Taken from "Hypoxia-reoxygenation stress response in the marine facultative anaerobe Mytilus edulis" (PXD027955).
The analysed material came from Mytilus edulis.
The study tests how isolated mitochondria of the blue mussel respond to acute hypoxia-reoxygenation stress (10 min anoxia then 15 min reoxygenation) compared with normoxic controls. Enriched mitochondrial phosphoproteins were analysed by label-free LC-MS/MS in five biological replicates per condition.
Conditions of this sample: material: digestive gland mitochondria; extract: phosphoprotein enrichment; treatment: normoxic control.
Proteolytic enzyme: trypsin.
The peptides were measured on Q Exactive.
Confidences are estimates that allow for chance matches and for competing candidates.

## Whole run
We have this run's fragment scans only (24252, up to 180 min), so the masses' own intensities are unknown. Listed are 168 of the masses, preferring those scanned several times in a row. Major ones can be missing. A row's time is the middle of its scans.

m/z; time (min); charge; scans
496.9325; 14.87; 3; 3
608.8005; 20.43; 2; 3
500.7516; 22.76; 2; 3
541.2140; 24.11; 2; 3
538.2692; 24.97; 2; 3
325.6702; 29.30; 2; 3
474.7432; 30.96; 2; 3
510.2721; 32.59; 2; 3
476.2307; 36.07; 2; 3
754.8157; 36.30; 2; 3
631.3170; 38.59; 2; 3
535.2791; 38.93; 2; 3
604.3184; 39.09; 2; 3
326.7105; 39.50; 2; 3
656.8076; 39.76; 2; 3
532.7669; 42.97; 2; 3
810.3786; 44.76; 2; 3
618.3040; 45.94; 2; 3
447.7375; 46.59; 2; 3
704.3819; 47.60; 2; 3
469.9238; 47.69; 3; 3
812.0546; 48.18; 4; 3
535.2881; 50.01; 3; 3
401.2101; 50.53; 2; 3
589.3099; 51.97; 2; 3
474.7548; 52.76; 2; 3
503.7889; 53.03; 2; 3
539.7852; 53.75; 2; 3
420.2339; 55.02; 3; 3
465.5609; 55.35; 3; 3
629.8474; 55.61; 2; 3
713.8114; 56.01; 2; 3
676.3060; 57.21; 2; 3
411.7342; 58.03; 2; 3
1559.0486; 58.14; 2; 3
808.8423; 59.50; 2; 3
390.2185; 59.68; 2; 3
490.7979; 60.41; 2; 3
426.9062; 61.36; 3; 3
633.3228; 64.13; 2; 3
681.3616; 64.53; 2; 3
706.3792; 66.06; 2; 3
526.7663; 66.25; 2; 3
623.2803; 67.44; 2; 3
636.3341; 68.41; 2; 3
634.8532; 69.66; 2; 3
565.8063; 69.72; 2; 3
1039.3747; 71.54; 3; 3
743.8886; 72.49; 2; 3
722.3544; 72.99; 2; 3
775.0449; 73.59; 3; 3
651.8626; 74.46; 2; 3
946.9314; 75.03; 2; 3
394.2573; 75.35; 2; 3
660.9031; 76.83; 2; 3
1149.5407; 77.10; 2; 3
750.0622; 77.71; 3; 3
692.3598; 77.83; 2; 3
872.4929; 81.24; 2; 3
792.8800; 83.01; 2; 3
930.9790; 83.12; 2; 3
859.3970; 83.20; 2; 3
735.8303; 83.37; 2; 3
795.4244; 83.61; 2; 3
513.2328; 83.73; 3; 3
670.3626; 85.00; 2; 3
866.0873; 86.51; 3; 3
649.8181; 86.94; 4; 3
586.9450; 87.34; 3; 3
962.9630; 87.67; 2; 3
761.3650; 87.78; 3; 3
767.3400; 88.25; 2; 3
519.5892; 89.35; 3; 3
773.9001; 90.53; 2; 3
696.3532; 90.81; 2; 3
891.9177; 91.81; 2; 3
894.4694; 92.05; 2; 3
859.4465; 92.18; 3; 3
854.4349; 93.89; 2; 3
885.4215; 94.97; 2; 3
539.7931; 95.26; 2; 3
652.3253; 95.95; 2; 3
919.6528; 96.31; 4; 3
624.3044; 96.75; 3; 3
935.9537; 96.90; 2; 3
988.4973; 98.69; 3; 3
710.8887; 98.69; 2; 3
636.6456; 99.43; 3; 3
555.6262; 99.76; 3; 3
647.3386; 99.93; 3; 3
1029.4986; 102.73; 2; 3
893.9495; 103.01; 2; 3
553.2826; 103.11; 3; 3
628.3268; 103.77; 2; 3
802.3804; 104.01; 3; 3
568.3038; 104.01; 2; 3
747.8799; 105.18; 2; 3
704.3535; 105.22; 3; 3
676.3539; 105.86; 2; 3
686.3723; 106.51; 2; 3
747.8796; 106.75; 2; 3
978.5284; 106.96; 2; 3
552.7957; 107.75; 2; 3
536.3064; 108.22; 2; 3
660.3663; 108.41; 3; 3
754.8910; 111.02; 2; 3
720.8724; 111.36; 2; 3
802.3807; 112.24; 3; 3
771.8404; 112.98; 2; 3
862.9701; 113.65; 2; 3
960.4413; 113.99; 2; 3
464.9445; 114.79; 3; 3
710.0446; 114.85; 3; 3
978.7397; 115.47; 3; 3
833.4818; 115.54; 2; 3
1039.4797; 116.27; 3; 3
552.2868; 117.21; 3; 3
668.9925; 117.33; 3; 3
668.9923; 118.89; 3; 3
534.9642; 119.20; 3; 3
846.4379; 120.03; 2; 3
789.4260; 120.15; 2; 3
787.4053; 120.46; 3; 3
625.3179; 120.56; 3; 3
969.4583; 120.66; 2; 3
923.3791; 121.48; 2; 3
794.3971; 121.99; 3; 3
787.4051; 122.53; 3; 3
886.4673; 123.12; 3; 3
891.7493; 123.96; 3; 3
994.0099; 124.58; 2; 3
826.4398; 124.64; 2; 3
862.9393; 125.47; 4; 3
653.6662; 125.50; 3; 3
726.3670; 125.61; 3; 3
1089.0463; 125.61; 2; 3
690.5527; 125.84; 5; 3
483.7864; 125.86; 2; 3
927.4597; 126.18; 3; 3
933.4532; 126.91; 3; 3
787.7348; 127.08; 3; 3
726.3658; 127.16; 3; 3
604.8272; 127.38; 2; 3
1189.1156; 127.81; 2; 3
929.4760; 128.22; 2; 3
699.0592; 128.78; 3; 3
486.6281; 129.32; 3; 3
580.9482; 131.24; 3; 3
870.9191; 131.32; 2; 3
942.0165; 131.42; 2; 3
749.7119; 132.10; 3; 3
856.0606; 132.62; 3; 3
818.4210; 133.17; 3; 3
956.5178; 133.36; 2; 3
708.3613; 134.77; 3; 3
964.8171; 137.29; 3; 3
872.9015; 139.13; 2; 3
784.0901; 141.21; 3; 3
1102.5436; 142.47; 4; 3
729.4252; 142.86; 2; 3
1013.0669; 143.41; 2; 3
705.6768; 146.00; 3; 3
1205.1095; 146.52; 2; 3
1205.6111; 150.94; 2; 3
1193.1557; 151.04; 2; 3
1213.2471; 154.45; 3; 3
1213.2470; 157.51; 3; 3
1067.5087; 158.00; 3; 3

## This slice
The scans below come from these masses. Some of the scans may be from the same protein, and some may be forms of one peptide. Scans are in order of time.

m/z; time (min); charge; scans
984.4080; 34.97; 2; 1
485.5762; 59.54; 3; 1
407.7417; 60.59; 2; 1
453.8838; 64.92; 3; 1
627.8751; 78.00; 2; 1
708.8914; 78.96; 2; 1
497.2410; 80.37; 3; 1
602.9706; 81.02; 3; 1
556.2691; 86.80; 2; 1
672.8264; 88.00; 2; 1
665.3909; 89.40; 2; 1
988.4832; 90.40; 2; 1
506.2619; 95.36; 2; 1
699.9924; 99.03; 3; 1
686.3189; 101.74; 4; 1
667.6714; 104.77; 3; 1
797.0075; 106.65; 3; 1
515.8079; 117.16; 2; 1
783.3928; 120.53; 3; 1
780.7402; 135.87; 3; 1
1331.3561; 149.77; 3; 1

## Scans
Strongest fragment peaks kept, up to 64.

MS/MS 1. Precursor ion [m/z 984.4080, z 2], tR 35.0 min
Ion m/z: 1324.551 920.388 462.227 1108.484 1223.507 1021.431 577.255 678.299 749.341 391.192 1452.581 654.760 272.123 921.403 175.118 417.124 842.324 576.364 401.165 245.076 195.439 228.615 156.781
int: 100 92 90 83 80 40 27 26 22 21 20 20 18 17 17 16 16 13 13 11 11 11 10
Possible sequences:
1) VGDEDQTDSTGNATDASER: 0.99
Assignments:
175.118,y(1)
391.192,y(3)
462.227,y(4)
577.255,y(5)
678.299,y(6)
749.341,y(7)
1108.484,y(11)
1223.507,y(12)
1324.551,y(13)
272.123,b(3)
401.165,b(4)
245.076,internal DE
417.124,internal GDED

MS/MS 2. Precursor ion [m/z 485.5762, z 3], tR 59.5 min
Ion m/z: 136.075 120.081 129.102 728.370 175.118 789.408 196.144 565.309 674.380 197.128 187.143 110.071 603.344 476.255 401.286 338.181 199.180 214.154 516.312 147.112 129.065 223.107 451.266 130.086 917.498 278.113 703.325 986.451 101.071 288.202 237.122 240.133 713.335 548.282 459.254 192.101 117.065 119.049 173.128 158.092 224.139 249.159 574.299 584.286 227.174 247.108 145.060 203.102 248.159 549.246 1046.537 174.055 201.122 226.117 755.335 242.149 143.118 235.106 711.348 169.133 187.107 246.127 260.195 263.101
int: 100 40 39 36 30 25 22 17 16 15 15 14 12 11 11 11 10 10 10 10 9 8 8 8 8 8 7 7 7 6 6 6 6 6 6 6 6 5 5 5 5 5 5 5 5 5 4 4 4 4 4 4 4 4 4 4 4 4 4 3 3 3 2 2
Possible sequences:
1) GSYTEKDASDLIR: 0.99
Assignments:
175.118,y(1)
288.202,y(2)
401.286,y(3)
516.312,y(4)
603.344,y(5)
674.380,y(6)
789.408,y(7)
917.498,y(8)
459.254,y(8) 2+
1046.537,y(9)
574.299,y(10) 2+
145.060,b(2)
158.092,y(1)-NH3
117.065,a(2)
136.075,imm. Y

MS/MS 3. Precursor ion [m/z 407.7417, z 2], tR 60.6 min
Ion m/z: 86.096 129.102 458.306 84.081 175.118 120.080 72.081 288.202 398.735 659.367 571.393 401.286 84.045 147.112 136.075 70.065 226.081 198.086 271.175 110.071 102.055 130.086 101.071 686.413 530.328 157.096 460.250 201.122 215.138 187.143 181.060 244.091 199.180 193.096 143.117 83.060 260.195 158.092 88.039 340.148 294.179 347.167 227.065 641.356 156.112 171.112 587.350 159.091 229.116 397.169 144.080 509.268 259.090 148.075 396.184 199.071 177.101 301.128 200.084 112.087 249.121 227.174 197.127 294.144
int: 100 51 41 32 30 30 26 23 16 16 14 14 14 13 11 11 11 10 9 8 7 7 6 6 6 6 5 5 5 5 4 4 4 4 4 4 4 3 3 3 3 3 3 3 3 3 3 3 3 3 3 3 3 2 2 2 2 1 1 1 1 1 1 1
Possible sequences:
1) QDLGIIR: 0.99
Assignments:
175.118,y(1)
288.202,y(2)
401.286,y(3)
458.306,y(4)
571.393,y(5)
686.413,y(6)
244.091,b(2)
158.092,y(1)-NH3
271.175,y(2)-NH3
226.081,b(2)-H2O
227.065,b(2)-NH3
340.148,b(3)-NH3
396.184,b(4)-H2O
397.169,b(4)-NH3
509.268,b(5)-H2O
101.071,a(1)
398.735,precursor-H2O 2+
143.117,internal LG-CO
171.112,internal LG
199.180,internal II-CO
201.122,internal DL-CO
227.174,internal II
229.116,internal DL
84.045,imm. Q-NH3
86.096,imm. L/I
88.039,imm. D
112.087,imm. R-NH3

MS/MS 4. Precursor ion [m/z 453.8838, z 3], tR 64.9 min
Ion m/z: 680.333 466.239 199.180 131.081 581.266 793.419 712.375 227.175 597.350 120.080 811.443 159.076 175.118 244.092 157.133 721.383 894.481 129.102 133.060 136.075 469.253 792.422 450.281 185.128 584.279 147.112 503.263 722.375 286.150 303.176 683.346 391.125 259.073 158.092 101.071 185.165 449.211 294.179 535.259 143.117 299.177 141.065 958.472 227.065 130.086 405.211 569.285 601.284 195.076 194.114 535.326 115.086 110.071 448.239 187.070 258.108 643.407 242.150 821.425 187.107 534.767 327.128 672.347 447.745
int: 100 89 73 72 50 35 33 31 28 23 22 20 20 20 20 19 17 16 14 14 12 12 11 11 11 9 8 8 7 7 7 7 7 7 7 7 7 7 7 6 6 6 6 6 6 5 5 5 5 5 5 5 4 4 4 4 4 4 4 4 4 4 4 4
Possible sequences:
1) SADQM(ox)VDFFRK: 0.99
Assignments:
147.112,y(1)
450.281,y(3)
597.350,y(4)
299.177,y(4) 2+
712.375,y(5)
811.443,y(6)
958.472,y(7)
601.284,y(9) 2+
159.076,b(2)
129.102,y(1)-H2O
130.086,y(1)-NH3
894.481,y(7)-CH4SO
534.767,y(8)-H2O 2+
535.259,y(8)-NH3 2+
569.285,y(9)-CH4SO 2+
141.065,b(2)-H2O
131.081,a(2)
391.125,internal DQM(ox)
101.071,imm. Q
120.080,imm. F
Further peaks fit a co-eluting peptide: LLVDYGAR, 2+, precursor 453.76. Ions: y(1) 175.118, b(2) 227.175, y(3) 303.176, y(4) 466.239, y(5) 581.266, y(6) 680.333, y(7) 793.419

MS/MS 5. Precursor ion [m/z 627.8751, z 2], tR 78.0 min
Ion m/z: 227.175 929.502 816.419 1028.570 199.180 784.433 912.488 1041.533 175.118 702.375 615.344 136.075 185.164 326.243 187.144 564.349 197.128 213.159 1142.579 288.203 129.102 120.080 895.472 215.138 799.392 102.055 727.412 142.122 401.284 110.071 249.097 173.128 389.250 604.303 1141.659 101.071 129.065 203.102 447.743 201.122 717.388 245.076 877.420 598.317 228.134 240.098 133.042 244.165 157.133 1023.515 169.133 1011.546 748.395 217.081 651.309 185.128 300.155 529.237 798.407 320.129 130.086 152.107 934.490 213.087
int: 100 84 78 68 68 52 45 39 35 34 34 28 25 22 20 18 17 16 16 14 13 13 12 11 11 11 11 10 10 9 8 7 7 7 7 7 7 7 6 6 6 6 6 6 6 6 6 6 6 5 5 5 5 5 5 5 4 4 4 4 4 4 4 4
Possible sequences:
1) ILVLNSPETIR: 0.99
Assignments:
175.118,y(1)
288.203,y(2)
389.250,y(3)
615.344,y(5)
702.375,y(6)
816.419,y(7)
929.502,y(8)
1028.570,y(9)
1141.659,y(10)
227.175,b(2)
326.243,b(3)
598.317,y(5)-NH3
798.407,y(7)-H2O
799.392,y(7)-NH3
1011.546,y(9)-NH3
199.180,a(2)
185.164,internal LV-CO
187.144,internal TI-CO
197.128,internal TI-H2O
213.159,internal LV
215.138,internal TI
228.134,internal LN
102.055,imm. E

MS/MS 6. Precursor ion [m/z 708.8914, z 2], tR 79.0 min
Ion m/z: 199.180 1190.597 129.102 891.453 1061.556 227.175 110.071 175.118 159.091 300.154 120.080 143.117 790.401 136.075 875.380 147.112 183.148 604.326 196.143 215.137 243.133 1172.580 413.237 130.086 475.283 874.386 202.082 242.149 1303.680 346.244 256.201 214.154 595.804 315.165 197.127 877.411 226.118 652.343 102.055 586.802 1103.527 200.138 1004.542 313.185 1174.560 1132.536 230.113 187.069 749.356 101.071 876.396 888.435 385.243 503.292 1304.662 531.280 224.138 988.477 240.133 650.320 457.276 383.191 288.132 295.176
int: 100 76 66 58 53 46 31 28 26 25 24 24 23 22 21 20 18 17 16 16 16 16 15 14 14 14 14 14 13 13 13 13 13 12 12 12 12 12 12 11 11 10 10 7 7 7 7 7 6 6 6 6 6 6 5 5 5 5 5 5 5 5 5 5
Possible sequences:
1) ILEGITWEEAKK: 0.99
Assignments:
147.112,y(1)
346.244,y(3)
475.283,y(4)
604.326,y(5)
790.401,y(6)
891.453,y(7)
1004.542,y(8)
1061.556,y(9)
531.280,y(9) 2+
1190.597,y(10)
595.804,y(10) 2+
1303.680,y(11)
652.343,y(11) 2+
227.175,b(2)
413.237,b(4)
129.102,y(1)-H2O
130.086,y(1)-NH3
457.276,y(4)-H2O
1172.580,y(10)-H2O
586.802,y(10)-H2O 2+
199.180,a(2)
385.243,a(4)
187.069,internal EG
197.127,internal IT-H2O
200.138,internal AK
215.137,internal IT
243.133,internal LE
288.132,internal TW
300.154,internal LEG
102.055,imm. E
159.091,imm. W

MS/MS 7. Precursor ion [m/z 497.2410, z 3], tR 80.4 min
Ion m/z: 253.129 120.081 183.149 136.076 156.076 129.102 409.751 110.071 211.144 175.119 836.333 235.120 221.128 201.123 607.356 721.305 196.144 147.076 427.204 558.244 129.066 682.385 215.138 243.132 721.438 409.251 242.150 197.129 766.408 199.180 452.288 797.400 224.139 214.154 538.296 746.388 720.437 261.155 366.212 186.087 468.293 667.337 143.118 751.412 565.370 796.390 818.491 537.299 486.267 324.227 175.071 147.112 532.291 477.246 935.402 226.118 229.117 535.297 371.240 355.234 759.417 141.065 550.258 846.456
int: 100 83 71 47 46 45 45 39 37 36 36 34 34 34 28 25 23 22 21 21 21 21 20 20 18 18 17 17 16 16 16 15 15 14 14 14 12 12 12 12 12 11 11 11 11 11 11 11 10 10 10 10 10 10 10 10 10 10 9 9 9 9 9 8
Possible sequences:
1) QILEAVDYMHDR: 0.99
Assignments:
175.119,y(1)
427.204,y(3)
558.244,y(4)
721.305,y(5)
836.333,y(6)
935.402,y(7)
242.150,b(2)
355.234,b(3)
224.139,b(2)-H2O
537.299,b(5)-H2O
214.154,a(2)
110.071,imm. H
136.076,imm. Y

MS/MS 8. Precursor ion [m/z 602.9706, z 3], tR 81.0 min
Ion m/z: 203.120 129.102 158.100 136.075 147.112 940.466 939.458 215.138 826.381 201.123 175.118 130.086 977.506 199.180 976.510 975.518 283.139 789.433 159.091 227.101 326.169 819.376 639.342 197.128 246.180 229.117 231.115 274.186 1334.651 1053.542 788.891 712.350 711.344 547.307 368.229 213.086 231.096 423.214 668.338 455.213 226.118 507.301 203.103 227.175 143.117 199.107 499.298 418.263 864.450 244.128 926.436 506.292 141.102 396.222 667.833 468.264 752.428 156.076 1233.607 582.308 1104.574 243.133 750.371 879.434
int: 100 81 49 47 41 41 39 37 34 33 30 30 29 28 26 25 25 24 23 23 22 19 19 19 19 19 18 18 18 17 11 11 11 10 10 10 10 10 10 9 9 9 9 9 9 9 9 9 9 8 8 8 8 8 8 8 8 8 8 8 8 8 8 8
Possible sequences:
1) MVELTEEWNKETAVK: 0.99
Assignments:
147.112,y(1)
246.180,y(2)
418.263,y(4)
547.307,y(5)
789.433,y(7)
975.518,y(8)
1104.574,y(9)
1233.607,y(10)
1334.651,y(11)
667.833,y(11) 2+
788.891,y(13) 2+
231.115,b(2)
129.102,y(1)-H2O
130.086,y(1)-NH3
201.123,y(4)-NH3 2+
203.120,a(2)
159.091,imm. W
668.338,y(11) 2+ isotope
Further peaks fit a co-eluting peptide: DLKPANILLDENGHVR, 3+, precursor 602.00. Ions: y(1) 175.118, b(2) 229.117, y(2) 274.186, y(4) 468.264, y(5) 582.308, b(6) 639.342, y(6) 711.344, b(7) 752.428, y(7) 826.381, y(8) 939.458

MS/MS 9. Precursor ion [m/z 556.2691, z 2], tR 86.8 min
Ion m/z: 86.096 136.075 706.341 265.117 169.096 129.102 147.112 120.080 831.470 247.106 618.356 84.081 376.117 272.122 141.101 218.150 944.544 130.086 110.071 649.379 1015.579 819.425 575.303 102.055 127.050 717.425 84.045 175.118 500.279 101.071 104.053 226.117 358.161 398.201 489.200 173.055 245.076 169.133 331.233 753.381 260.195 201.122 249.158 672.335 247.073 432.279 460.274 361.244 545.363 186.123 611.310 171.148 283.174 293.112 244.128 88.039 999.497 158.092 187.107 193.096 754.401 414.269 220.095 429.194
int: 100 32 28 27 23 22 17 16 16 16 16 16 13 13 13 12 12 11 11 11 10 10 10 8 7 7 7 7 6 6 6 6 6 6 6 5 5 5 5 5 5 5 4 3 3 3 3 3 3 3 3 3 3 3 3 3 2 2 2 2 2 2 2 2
Possible sequences:
1) EYIMDEIAK: 0.99
Assignments:
147.112,y(1)
218.150,y(2)
331.233,y(3)
460.274,y(4)
575.303,y(5)
706.341,y(6)
819.425,y(7)
293.112,b(2)
129.102,y(1)-H2O
130.086,y(1)-NH3
201.122,y(2)-NH3
102.055,a(1)
265.117,a(2)
245.076,internal DE
247.073,internal MD
358.161,internal DEI
376.117,internal MDE
429.194,internal DEIA
489.200,internal IMDE
84.045,imm. E-H2O
84.081,imm. K-NH3
86.096,imm. L/I
88.039,imm. D
104.053,imm. M
136.075,imm. Y

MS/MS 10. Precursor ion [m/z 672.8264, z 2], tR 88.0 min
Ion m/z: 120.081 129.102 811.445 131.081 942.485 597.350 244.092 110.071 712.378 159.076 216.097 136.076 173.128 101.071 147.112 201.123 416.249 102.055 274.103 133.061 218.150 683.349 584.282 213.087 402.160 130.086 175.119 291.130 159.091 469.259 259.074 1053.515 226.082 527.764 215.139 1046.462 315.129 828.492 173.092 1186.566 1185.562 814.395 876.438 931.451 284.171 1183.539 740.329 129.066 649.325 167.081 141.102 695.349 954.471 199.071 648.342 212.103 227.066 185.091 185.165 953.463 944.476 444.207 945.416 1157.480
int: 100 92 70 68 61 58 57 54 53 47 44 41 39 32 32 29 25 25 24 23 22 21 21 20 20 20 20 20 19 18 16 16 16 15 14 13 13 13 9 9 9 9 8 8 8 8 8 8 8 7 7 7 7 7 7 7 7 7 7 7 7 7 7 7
Possible sequences:
1) SADQMVDFFRK picked at isotope +1: 0.99
Assignments:
147.112,y(1)
597.350,y(4)
712.378,y(5)
811.445,y(6)
942.485,y(7)
1185.562,y(9)
159.076,b(2)
274.103,b(3)
402.160,b(4)
129.102,y(1)-H2O
130.086,y(1)-NH3
695.349,y(5)-NH3
1053.515,y(8)-NH3
584.282,y(9)-H2O 2+
131.081,a(2)
216.097,internal DQ-CO
244.092,internal DQ
315.129,internal ADQ
101.071,imm. Q
120.081,imm. F
1186.566,y(9) isotope

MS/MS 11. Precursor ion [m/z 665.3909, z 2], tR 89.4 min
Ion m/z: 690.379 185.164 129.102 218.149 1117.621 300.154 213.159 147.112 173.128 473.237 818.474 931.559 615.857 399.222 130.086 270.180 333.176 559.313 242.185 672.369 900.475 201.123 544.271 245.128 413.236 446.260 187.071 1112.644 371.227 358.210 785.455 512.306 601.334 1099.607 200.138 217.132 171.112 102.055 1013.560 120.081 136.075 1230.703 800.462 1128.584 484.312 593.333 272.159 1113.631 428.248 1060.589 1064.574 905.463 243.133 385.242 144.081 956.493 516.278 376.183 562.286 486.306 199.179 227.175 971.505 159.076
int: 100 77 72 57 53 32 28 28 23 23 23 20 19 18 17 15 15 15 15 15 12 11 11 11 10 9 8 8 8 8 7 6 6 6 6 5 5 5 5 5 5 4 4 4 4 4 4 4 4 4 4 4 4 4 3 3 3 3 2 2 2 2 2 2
Possible sequences:
1) VLGELKPFLDAK: 0.99
Assignments:
147.112,y(1)
218.149,y(2)
333.176,y(3)
446.260,y(4)
690.379,y(6)
818.474,y(7)
931.559,y(8)
1117.621,y(10)
559.313,y(10) 2+
1230.703,y(11)
615.857,y(11) 2+
213.159,b(2)
270.180,b(3)
399.222,b(4)
512.306,b(5)
129.102,y(1)-H2O
130.086,y(1)-NH3
200.138,y(2)-H2O
201.123,y(2)-NH3
428.248,y(4)-H2O
672.369,y(6)-H2O
800.462,y(7)-H2O
1099.607,y(10)-H2O
185.164,a(2)
242.185,a(3)
371.227,a(4)
484.312,a(5)
159.076,internal GE-CO
171.112,internal LG
187.071,internal GE
217.132,internal PF-CO
243.133,internal EL
245.128,internal PF
300.154,internal LGE
358.210,internal PFL
376.183,internal FLD
413.236,internal LGEL
473.237,internal PFLD
486.306,internal LKPF
544.271,internal PFLDA
102.055,imm. E
120.081,imm. F

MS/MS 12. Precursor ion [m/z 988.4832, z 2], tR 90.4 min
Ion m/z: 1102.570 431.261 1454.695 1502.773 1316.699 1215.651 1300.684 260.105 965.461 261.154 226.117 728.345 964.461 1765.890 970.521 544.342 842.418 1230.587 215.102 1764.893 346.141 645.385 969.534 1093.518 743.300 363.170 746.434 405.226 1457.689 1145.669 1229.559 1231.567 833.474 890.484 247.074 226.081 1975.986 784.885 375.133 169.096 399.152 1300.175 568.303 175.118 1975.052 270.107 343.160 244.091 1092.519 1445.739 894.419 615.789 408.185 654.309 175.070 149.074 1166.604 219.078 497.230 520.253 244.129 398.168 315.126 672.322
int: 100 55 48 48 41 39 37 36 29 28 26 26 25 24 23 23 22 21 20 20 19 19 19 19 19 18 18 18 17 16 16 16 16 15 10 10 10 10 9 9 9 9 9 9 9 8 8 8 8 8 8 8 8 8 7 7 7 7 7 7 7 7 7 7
Possible sequences:
1) VDMQGETIDPGSTTLGINK: 0.99
Assignments:
261.154,y(2)
431.261,y(4)
544.342,y(5)
645.385,y(6)
746.434,y(7)
833.474,y(8)
890.484,y(9)
1102.570,y(11)
1215.651,y(12)
1316.699,y(13)
1445.739,y(14)
1502.773,y(15)
215.102,b(2)
346.141,b(3)
244.129,y(2)-NH3
969.534,y(10)-H2O
970.521,y(10)-NH3
743.300,b(7)-H2O
219.078,internal DM-CO
247.074,internal DM
260.105,internal MQ
270.107,internal DPG
315.126,internal QGE
343.160,internal PGST
375.133,internal DMQ

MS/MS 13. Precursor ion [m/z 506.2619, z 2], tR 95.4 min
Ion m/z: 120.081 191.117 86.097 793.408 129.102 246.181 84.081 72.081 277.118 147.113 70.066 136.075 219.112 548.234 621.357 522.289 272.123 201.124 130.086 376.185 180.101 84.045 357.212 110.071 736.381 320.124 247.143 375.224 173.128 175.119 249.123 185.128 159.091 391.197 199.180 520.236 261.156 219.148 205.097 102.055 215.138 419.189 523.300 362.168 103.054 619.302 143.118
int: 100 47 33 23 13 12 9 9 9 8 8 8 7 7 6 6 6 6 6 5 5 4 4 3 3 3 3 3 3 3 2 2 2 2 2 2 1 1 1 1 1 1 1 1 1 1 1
Possible sequences:
1) AFGDVFEVK: 0.99
Assignments:
147.113,y(1)
246.181,y(2)
375.224,y(3)
522.289,y(4)
621.357,y(5)
736.381,y(6)
793.408,y(7)
219.112,b(2)
129.102,y(1)-H2O
130.086,y(1)-NH3
357.212,y(3)-H2O
191.117,a(2)
205.097,internal FG
219.148,internal VF-CO
247.143,internal VF
249.123,internal FE-CO
272.123,internal GDV
277.118,internal FE
320.124,internal FGD
362.168,internal DVF
376.185,internal VFE
419.189,internal FGDV
72.081,imm. V
84.045,imm. E-H2O
84.081,imm. K-NH3
102.055,imm. E
120.081,imm. F

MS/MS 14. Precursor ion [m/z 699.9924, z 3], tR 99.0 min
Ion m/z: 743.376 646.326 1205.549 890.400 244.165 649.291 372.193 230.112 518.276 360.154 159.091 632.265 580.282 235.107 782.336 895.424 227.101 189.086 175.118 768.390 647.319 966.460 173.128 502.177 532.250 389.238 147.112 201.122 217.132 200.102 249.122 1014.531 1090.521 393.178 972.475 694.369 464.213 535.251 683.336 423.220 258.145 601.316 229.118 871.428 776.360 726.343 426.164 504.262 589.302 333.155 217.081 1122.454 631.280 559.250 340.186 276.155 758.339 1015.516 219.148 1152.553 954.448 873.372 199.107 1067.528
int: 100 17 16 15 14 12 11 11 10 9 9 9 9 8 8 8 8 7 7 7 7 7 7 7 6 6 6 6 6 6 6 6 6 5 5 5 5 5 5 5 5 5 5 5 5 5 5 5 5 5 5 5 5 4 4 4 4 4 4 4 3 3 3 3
Possible sequences:
1) TQYAANPFDSINEEEIEK: 0.99
Assignments:
147.112,y(1)
276.155,y(2)
389.238,y(3)
518.276,y(4)
647.319,y(5)
776.360,y(6)
890.400,y(7)
1090.521,y(9)
1205.549,y(10)
230.112,b(2)
393.178,b(3)
464.213,b(4)
535.251,b(5)
649.291,b(6)
258.145,y(2)-H2O
873.372,y(7)-NH3
631.280,b(6)-H2O
632.265,b(6)-NH3
360.154,internal PFD
502.177,internal NEEE

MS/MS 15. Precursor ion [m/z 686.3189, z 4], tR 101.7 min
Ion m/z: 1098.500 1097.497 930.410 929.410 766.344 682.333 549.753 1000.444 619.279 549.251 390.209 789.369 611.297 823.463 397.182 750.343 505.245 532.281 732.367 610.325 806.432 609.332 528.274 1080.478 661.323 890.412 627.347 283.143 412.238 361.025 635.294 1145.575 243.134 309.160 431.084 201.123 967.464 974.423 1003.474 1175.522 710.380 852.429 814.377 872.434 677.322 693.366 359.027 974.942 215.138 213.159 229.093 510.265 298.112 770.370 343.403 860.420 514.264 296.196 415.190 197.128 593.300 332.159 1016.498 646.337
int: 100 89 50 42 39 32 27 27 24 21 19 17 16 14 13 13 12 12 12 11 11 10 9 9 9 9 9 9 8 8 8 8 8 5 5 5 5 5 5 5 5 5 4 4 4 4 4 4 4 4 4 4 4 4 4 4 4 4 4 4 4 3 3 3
Possible sequences:
1) VLREDTASHMETEQ(deam)FDGIAC(cam)YLR: 0.50
2) VLREDTASHMETEQFDGIAC(cam)YLR picked at isotope +1: 0.40
Assignments under the best match:
611.297,y(4)
682.333,y(5)
852.429,y(7)
967.464,y(8)
213.159,b(2)
635.294,b(11) 2+
750.343,b(13) 2+
974.423,b(17) 2+
1097.497,y(9)-NH3
549.251,y(9)-NH3 2+
397.182,internal TASH
514.264,internal LRED
549.753,y(9)-NH3 2+ isotope
1098.500,y(9)-NH3 isotope

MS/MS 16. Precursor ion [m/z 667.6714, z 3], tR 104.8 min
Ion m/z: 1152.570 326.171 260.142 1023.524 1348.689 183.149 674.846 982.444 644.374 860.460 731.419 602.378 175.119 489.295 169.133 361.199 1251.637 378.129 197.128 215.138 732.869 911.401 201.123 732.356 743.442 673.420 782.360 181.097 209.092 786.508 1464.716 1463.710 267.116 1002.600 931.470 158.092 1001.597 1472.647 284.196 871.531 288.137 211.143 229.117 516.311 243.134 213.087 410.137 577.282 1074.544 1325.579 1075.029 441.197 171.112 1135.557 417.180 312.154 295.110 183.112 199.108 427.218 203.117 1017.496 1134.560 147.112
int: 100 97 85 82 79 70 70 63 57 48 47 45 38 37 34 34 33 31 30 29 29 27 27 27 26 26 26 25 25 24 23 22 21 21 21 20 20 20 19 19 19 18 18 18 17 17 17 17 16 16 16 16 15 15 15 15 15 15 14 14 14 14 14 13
Possible sequences:
1) EPTPIDPVEYEELKWR: 0.99
Assignments:
175.119,y(1)
361.199,y(2)
489.295,y(3)
602.378,y(4)
731.419,y(5)
860.460,y(6)
1023.524,y(7)
1152.570,y(8)
1251.637,y(9)
1348.689,y(10)
674.846,y(10) 2+
1463.710,y(11)
732.356,y(11) 2+
158.092,y(1)-NH3
1134.560,y(8)-H2O
209.092,b(2)-H2O
199.108,a(2)
312.154,internal DPV
326.171,internal PID
427.218,internal TPID
441.197,internal DPVE
1135.557,y(8)-H2O isotope
1464.716,y(11) isotope

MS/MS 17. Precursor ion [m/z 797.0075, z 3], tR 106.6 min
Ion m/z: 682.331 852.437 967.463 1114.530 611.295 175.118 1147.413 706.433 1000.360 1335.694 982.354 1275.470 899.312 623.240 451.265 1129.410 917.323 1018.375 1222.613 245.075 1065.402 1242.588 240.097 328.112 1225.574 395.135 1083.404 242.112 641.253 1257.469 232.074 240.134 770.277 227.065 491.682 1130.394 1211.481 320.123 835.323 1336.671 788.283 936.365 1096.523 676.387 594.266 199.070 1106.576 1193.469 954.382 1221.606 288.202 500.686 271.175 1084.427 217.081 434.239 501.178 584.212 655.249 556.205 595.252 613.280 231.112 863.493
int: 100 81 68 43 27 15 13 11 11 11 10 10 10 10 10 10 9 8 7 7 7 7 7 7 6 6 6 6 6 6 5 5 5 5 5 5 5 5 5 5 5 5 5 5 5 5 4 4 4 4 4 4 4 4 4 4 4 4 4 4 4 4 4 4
Possible sequences:
1) EDTASHM(ox)ETEQFDGIAC(cam)YLR: 0.99
Assignments:
175.118,y(1)
288.202,y(2)
451.265,y(3)
611.295,y(4)
682.331,y(5)
852.437,y(7)
967.463,y(8)
1114.530,y(9)
1242.588,y(10)
245.075,b(2)
641.253,b(6)
788.283,b(7)
917.323,b(8)
1018.375,b(9)
1147.413,b(10)
1275.470,b(11)
271.175,y(2)-NH3
434.239,y(3)-NH3
594.266,y(4)-NH3
1096.523,y(9)-H2O
1225.574,y(10)-NH3
613.280,y(10)-NH3 2+
227.065,b(2)-H2O
328.112,b(3)-H2O
623.240,b(6)-H2O
770.277,b(7)-H2O
899.312,b(8)-H2O
954.382,b(9)-CH4SO
1000.360,b(9)-H2O
500.686,b(9)-H2O 2+
1129.410,b(10)-H2O
1211.481,b(11)-CH4SO
1257.469,b(11)-H2O
217.081,a(2)
232.074,internal AC(cam)
320.123,internal FDG
395.135,internal AC(cam)Y

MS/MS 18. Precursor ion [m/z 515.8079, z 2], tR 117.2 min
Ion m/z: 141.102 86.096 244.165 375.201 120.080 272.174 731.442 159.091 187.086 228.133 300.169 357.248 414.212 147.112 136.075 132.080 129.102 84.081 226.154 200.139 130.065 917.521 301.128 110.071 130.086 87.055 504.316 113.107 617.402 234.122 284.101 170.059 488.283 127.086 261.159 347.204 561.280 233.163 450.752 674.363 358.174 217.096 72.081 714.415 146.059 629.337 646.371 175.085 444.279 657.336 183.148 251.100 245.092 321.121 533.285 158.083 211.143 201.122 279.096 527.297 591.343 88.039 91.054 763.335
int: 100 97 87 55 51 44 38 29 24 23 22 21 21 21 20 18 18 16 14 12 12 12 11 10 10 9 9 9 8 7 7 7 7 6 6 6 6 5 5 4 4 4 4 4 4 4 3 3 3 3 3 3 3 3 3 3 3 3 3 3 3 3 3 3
Possible sequences:
1) YLHIFIPK: 0.95
Assignments:
147.112,y(1)
244.165,y(2)
357.248,y(3)
504.316,y(4)
617.402,y(5)
414.212,b(3)
527.297,b(4)
674.363,b(5)
129.102,y(1)-H2O
130.086,y(1)-NH3
226.154,y(2)-H2O
646.371,a(5)
84.081,imm. K-NH3
86.096,imm. L/I
110.071,imm. H
120.080,imm. F
136.075,imm. Y

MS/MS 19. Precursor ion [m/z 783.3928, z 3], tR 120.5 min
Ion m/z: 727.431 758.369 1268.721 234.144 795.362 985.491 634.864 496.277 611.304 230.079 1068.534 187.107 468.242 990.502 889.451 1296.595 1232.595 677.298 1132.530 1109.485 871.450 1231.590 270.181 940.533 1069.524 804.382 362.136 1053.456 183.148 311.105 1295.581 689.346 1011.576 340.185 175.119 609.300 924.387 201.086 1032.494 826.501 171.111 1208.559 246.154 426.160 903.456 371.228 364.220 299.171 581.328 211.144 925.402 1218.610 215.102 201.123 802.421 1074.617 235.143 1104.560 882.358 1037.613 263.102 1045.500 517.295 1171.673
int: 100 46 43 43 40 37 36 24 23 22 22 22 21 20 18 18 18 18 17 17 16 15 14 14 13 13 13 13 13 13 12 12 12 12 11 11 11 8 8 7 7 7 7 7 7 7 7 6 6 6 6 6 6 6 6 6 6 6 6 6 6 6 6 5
Possible sequences:
1) DVM(ox)EYLRGEVEANVPLEQIK: 0.90
Assignments:
517.295,y(4)
727.431,y(6)
364.220,y(6) 2+
826.501,y(7)
940.533,y(8)
1011.576,y(9)
215.102,b(2)
362.136,b(3)
1109.485,b(9)
1208.559,b(10)
371.228,y(3)-NH3
187.107,a(2)
340.185,internal PLE
468.242,internal PLEQ
581.328,internal PLEQI

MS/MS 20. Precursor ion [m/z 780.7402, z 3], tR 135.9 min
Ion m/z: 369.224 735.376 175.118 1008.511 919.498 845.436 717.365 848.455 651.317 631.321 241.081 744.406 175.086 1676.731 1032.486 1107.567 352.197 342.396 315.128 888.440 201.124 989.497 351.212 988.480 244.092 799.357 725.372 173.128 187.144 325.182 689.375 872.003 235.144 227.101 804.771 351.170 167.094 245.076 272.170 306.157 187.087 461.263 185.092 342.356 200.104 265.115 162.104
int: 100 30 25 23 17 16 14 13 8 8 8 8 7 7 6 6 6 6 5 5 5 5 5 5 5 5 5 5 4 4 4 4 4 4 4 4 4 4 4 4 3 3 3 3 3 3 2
Possible sequences:
1) EHGLQGILAQDAVYTIFDPPR: 0.99
Assignments:
175.118,y(1)
272.170,y(2)
369.224,y(3)
631.321,y(5)
744.406,y(6)
845.436,y(7)
1008.511,y(8)
1107.567,y(9)
735.376,b(7)
848.455,b(8)
919.498,b(9)
351.212,y(3)-H2O
352.197,y(3)-NH3
717.365,b(7)-H2O
200.104,internal AQ
244.092,internal QD
265.115,internal YT
315.128,internal AQD

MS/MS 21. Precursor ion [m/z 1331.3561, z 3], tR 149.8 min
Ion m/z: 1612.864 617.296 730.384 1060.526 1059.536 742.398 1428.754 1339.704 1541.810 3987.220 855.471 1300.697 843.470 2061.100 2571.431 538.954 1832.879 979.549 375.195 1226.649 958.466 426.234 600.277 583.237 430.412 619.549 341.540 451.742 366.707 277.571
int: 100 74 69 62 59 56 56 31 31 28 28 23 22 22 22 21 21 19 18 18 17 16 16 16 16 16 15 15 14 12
Possible sequences:
1) KELEEIINEQISEGNDPTNLIALQQITDLLNQNNK: 0.90
Assignments:
375.195,y(3)
617.296,y(5)
730.384,y(6)
843.470,y(7)
1059.536,y(9)
1300.697,y(11)
1428.754,y(12)
1541.810,y(13)
1612.864,y(14)
742.398,b(6)
855.471,b(7)
1226.649,b(10)
1339.704,b(11)
600.277,y(5)-NH3
426.234,internal PTNL

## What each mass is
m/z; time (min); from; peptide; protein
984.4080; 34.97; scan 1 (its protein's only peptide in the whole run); VGDEDQTDSTGNATDASER; Potassium channel subfamily T member 2 (A0A8S3QQX7) (rests on one peptide)
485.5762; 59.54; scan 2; GSYTEKDASDLIR; CAMK1 (A0A8S3VBA8)
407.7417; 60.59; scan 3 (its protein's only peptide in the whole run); QDLGIIR; B9 domain-containing protein 1 (A0A8S3TQ86) (rests on one peptide)
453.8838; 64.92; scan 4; SADQM(ox)VDFFRK; Uncharacterized protein (A0A8S3TJ10)
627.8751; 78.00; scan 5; ILVLNSPETIR; CYP17A (A0A8S3TW66)
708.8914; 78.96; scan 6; ILEGITWEEAKK; ADD (A0A8S3QPR8)
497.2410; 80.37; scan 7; QILEAVDYMHDR; CAMK1 (A0A8S3VBA8)
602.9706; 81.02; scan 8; MVELTEEWNKETAVK; Small ribosomal subunit protein mS26 (A0A8S3R9F0)
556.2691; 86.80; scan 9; EYIMDEIAK; Constitutive coactivator of PPAR-gamma-like protein 1,Constitutive coactivator of PPAR-gamma-like protein 2 (A0A8S3VKE3)
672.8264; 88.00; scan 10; SADQMVDFFRK picked at isotope +1; Uncharacterized protein (A0A8S3TJ10)
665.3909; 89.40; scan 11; VLGELKPFLDAK; Uncharacterized protein (A0A8S3TJ10)
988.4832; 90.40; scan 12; VDMQGETIDPGSTTLGINK; ADD (A0A8S3QPR8)
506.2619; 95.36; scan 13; AFGDVFEVK; CYP17A (A0A8S3TW66)
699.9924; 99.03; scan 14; TQYAANPFDSINEEEIEK; ADD (A0A8S3QPR8)
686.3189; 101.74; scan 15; VLREDTASHMETEQ(deam)FDGIAC(cam)YLR (uncertain); Uncharacterized protein (A0A8S3TJ10)
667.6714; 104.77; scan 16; EPTPIDPVEYEELKWR; Small ribosomal subunit protein mS26 (A0A8S3R9F0)
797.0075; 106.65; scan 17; EDTASHM(ox)ETEQFDGIAC(cam)YLR; Uncharacterized protein (A0A8S3TJ10)
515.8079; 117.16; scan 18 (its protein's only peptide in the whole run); YLHIFIPK; Serpin domain-containing protein (A0A8S3PYQ1) (rests on one peptide)
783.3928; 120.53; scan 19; DVM(ox)EYLRGEVEANVPLEQIK; Uncharacterized protein (A0A8S3TJ10)
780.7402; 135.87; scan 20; EHGLQGILAQDAVYTIFDPPR; Constitutive coactivator of PPAR-gamma-like protein 1,Constitutive coactivator of PPAR-gamma-like protein 2 (A0A8S3VKE3)
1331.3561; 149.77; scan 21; KELEEIINEQISEGNDPTNLIALQQITDLLNQNNK; ADD (A0A8S3QPR8)

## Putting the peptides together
- Scans 2 and 7: 2 peptides of CAMK1 (MEDL_66573, A0A8S3VBA8). These scans cover residues 117-141 of its 292 residues.
- Scans 4, 10, 11, 15, 17 and 19: 5 peptides of Uncharacterized protein (MEDL_44319, A0A8S3TJ10). These scans cover residues 309-351 and 442-464 of its 525 residues.
- Scans 5 and 13: 2 peptides of CYP17A (MEDL_50300, A0A8S3TW66). These scans cover residues 58-66 and 72-82 of its 430 residues.
- Scans 6, 12, 14 and 21: 4 peptides of ADD (MEDL_12448, A0A8S3QPR8). These scans cover residues 61-95, 186-204, 512-523 and 565-582 of its 744 residues.
- Scans 8 and 16: 2 peptides of Small ribosomal subunit protein mS26 (MEDL_19207, A0A8S3R9F0). These scans cover residues 50-65 and 105-119 of its 167 residues.
- Scans 9 and 20: 2 peptides of Constitutive coactivator of PPAR-gamma-like protein 1,Constitutive coactivator of PPAR-gamma-like protein 2 (MEDL_65602, A0A8S3VKE3). These scans cover residues 176-196 and 215-223 of its 1119 residues.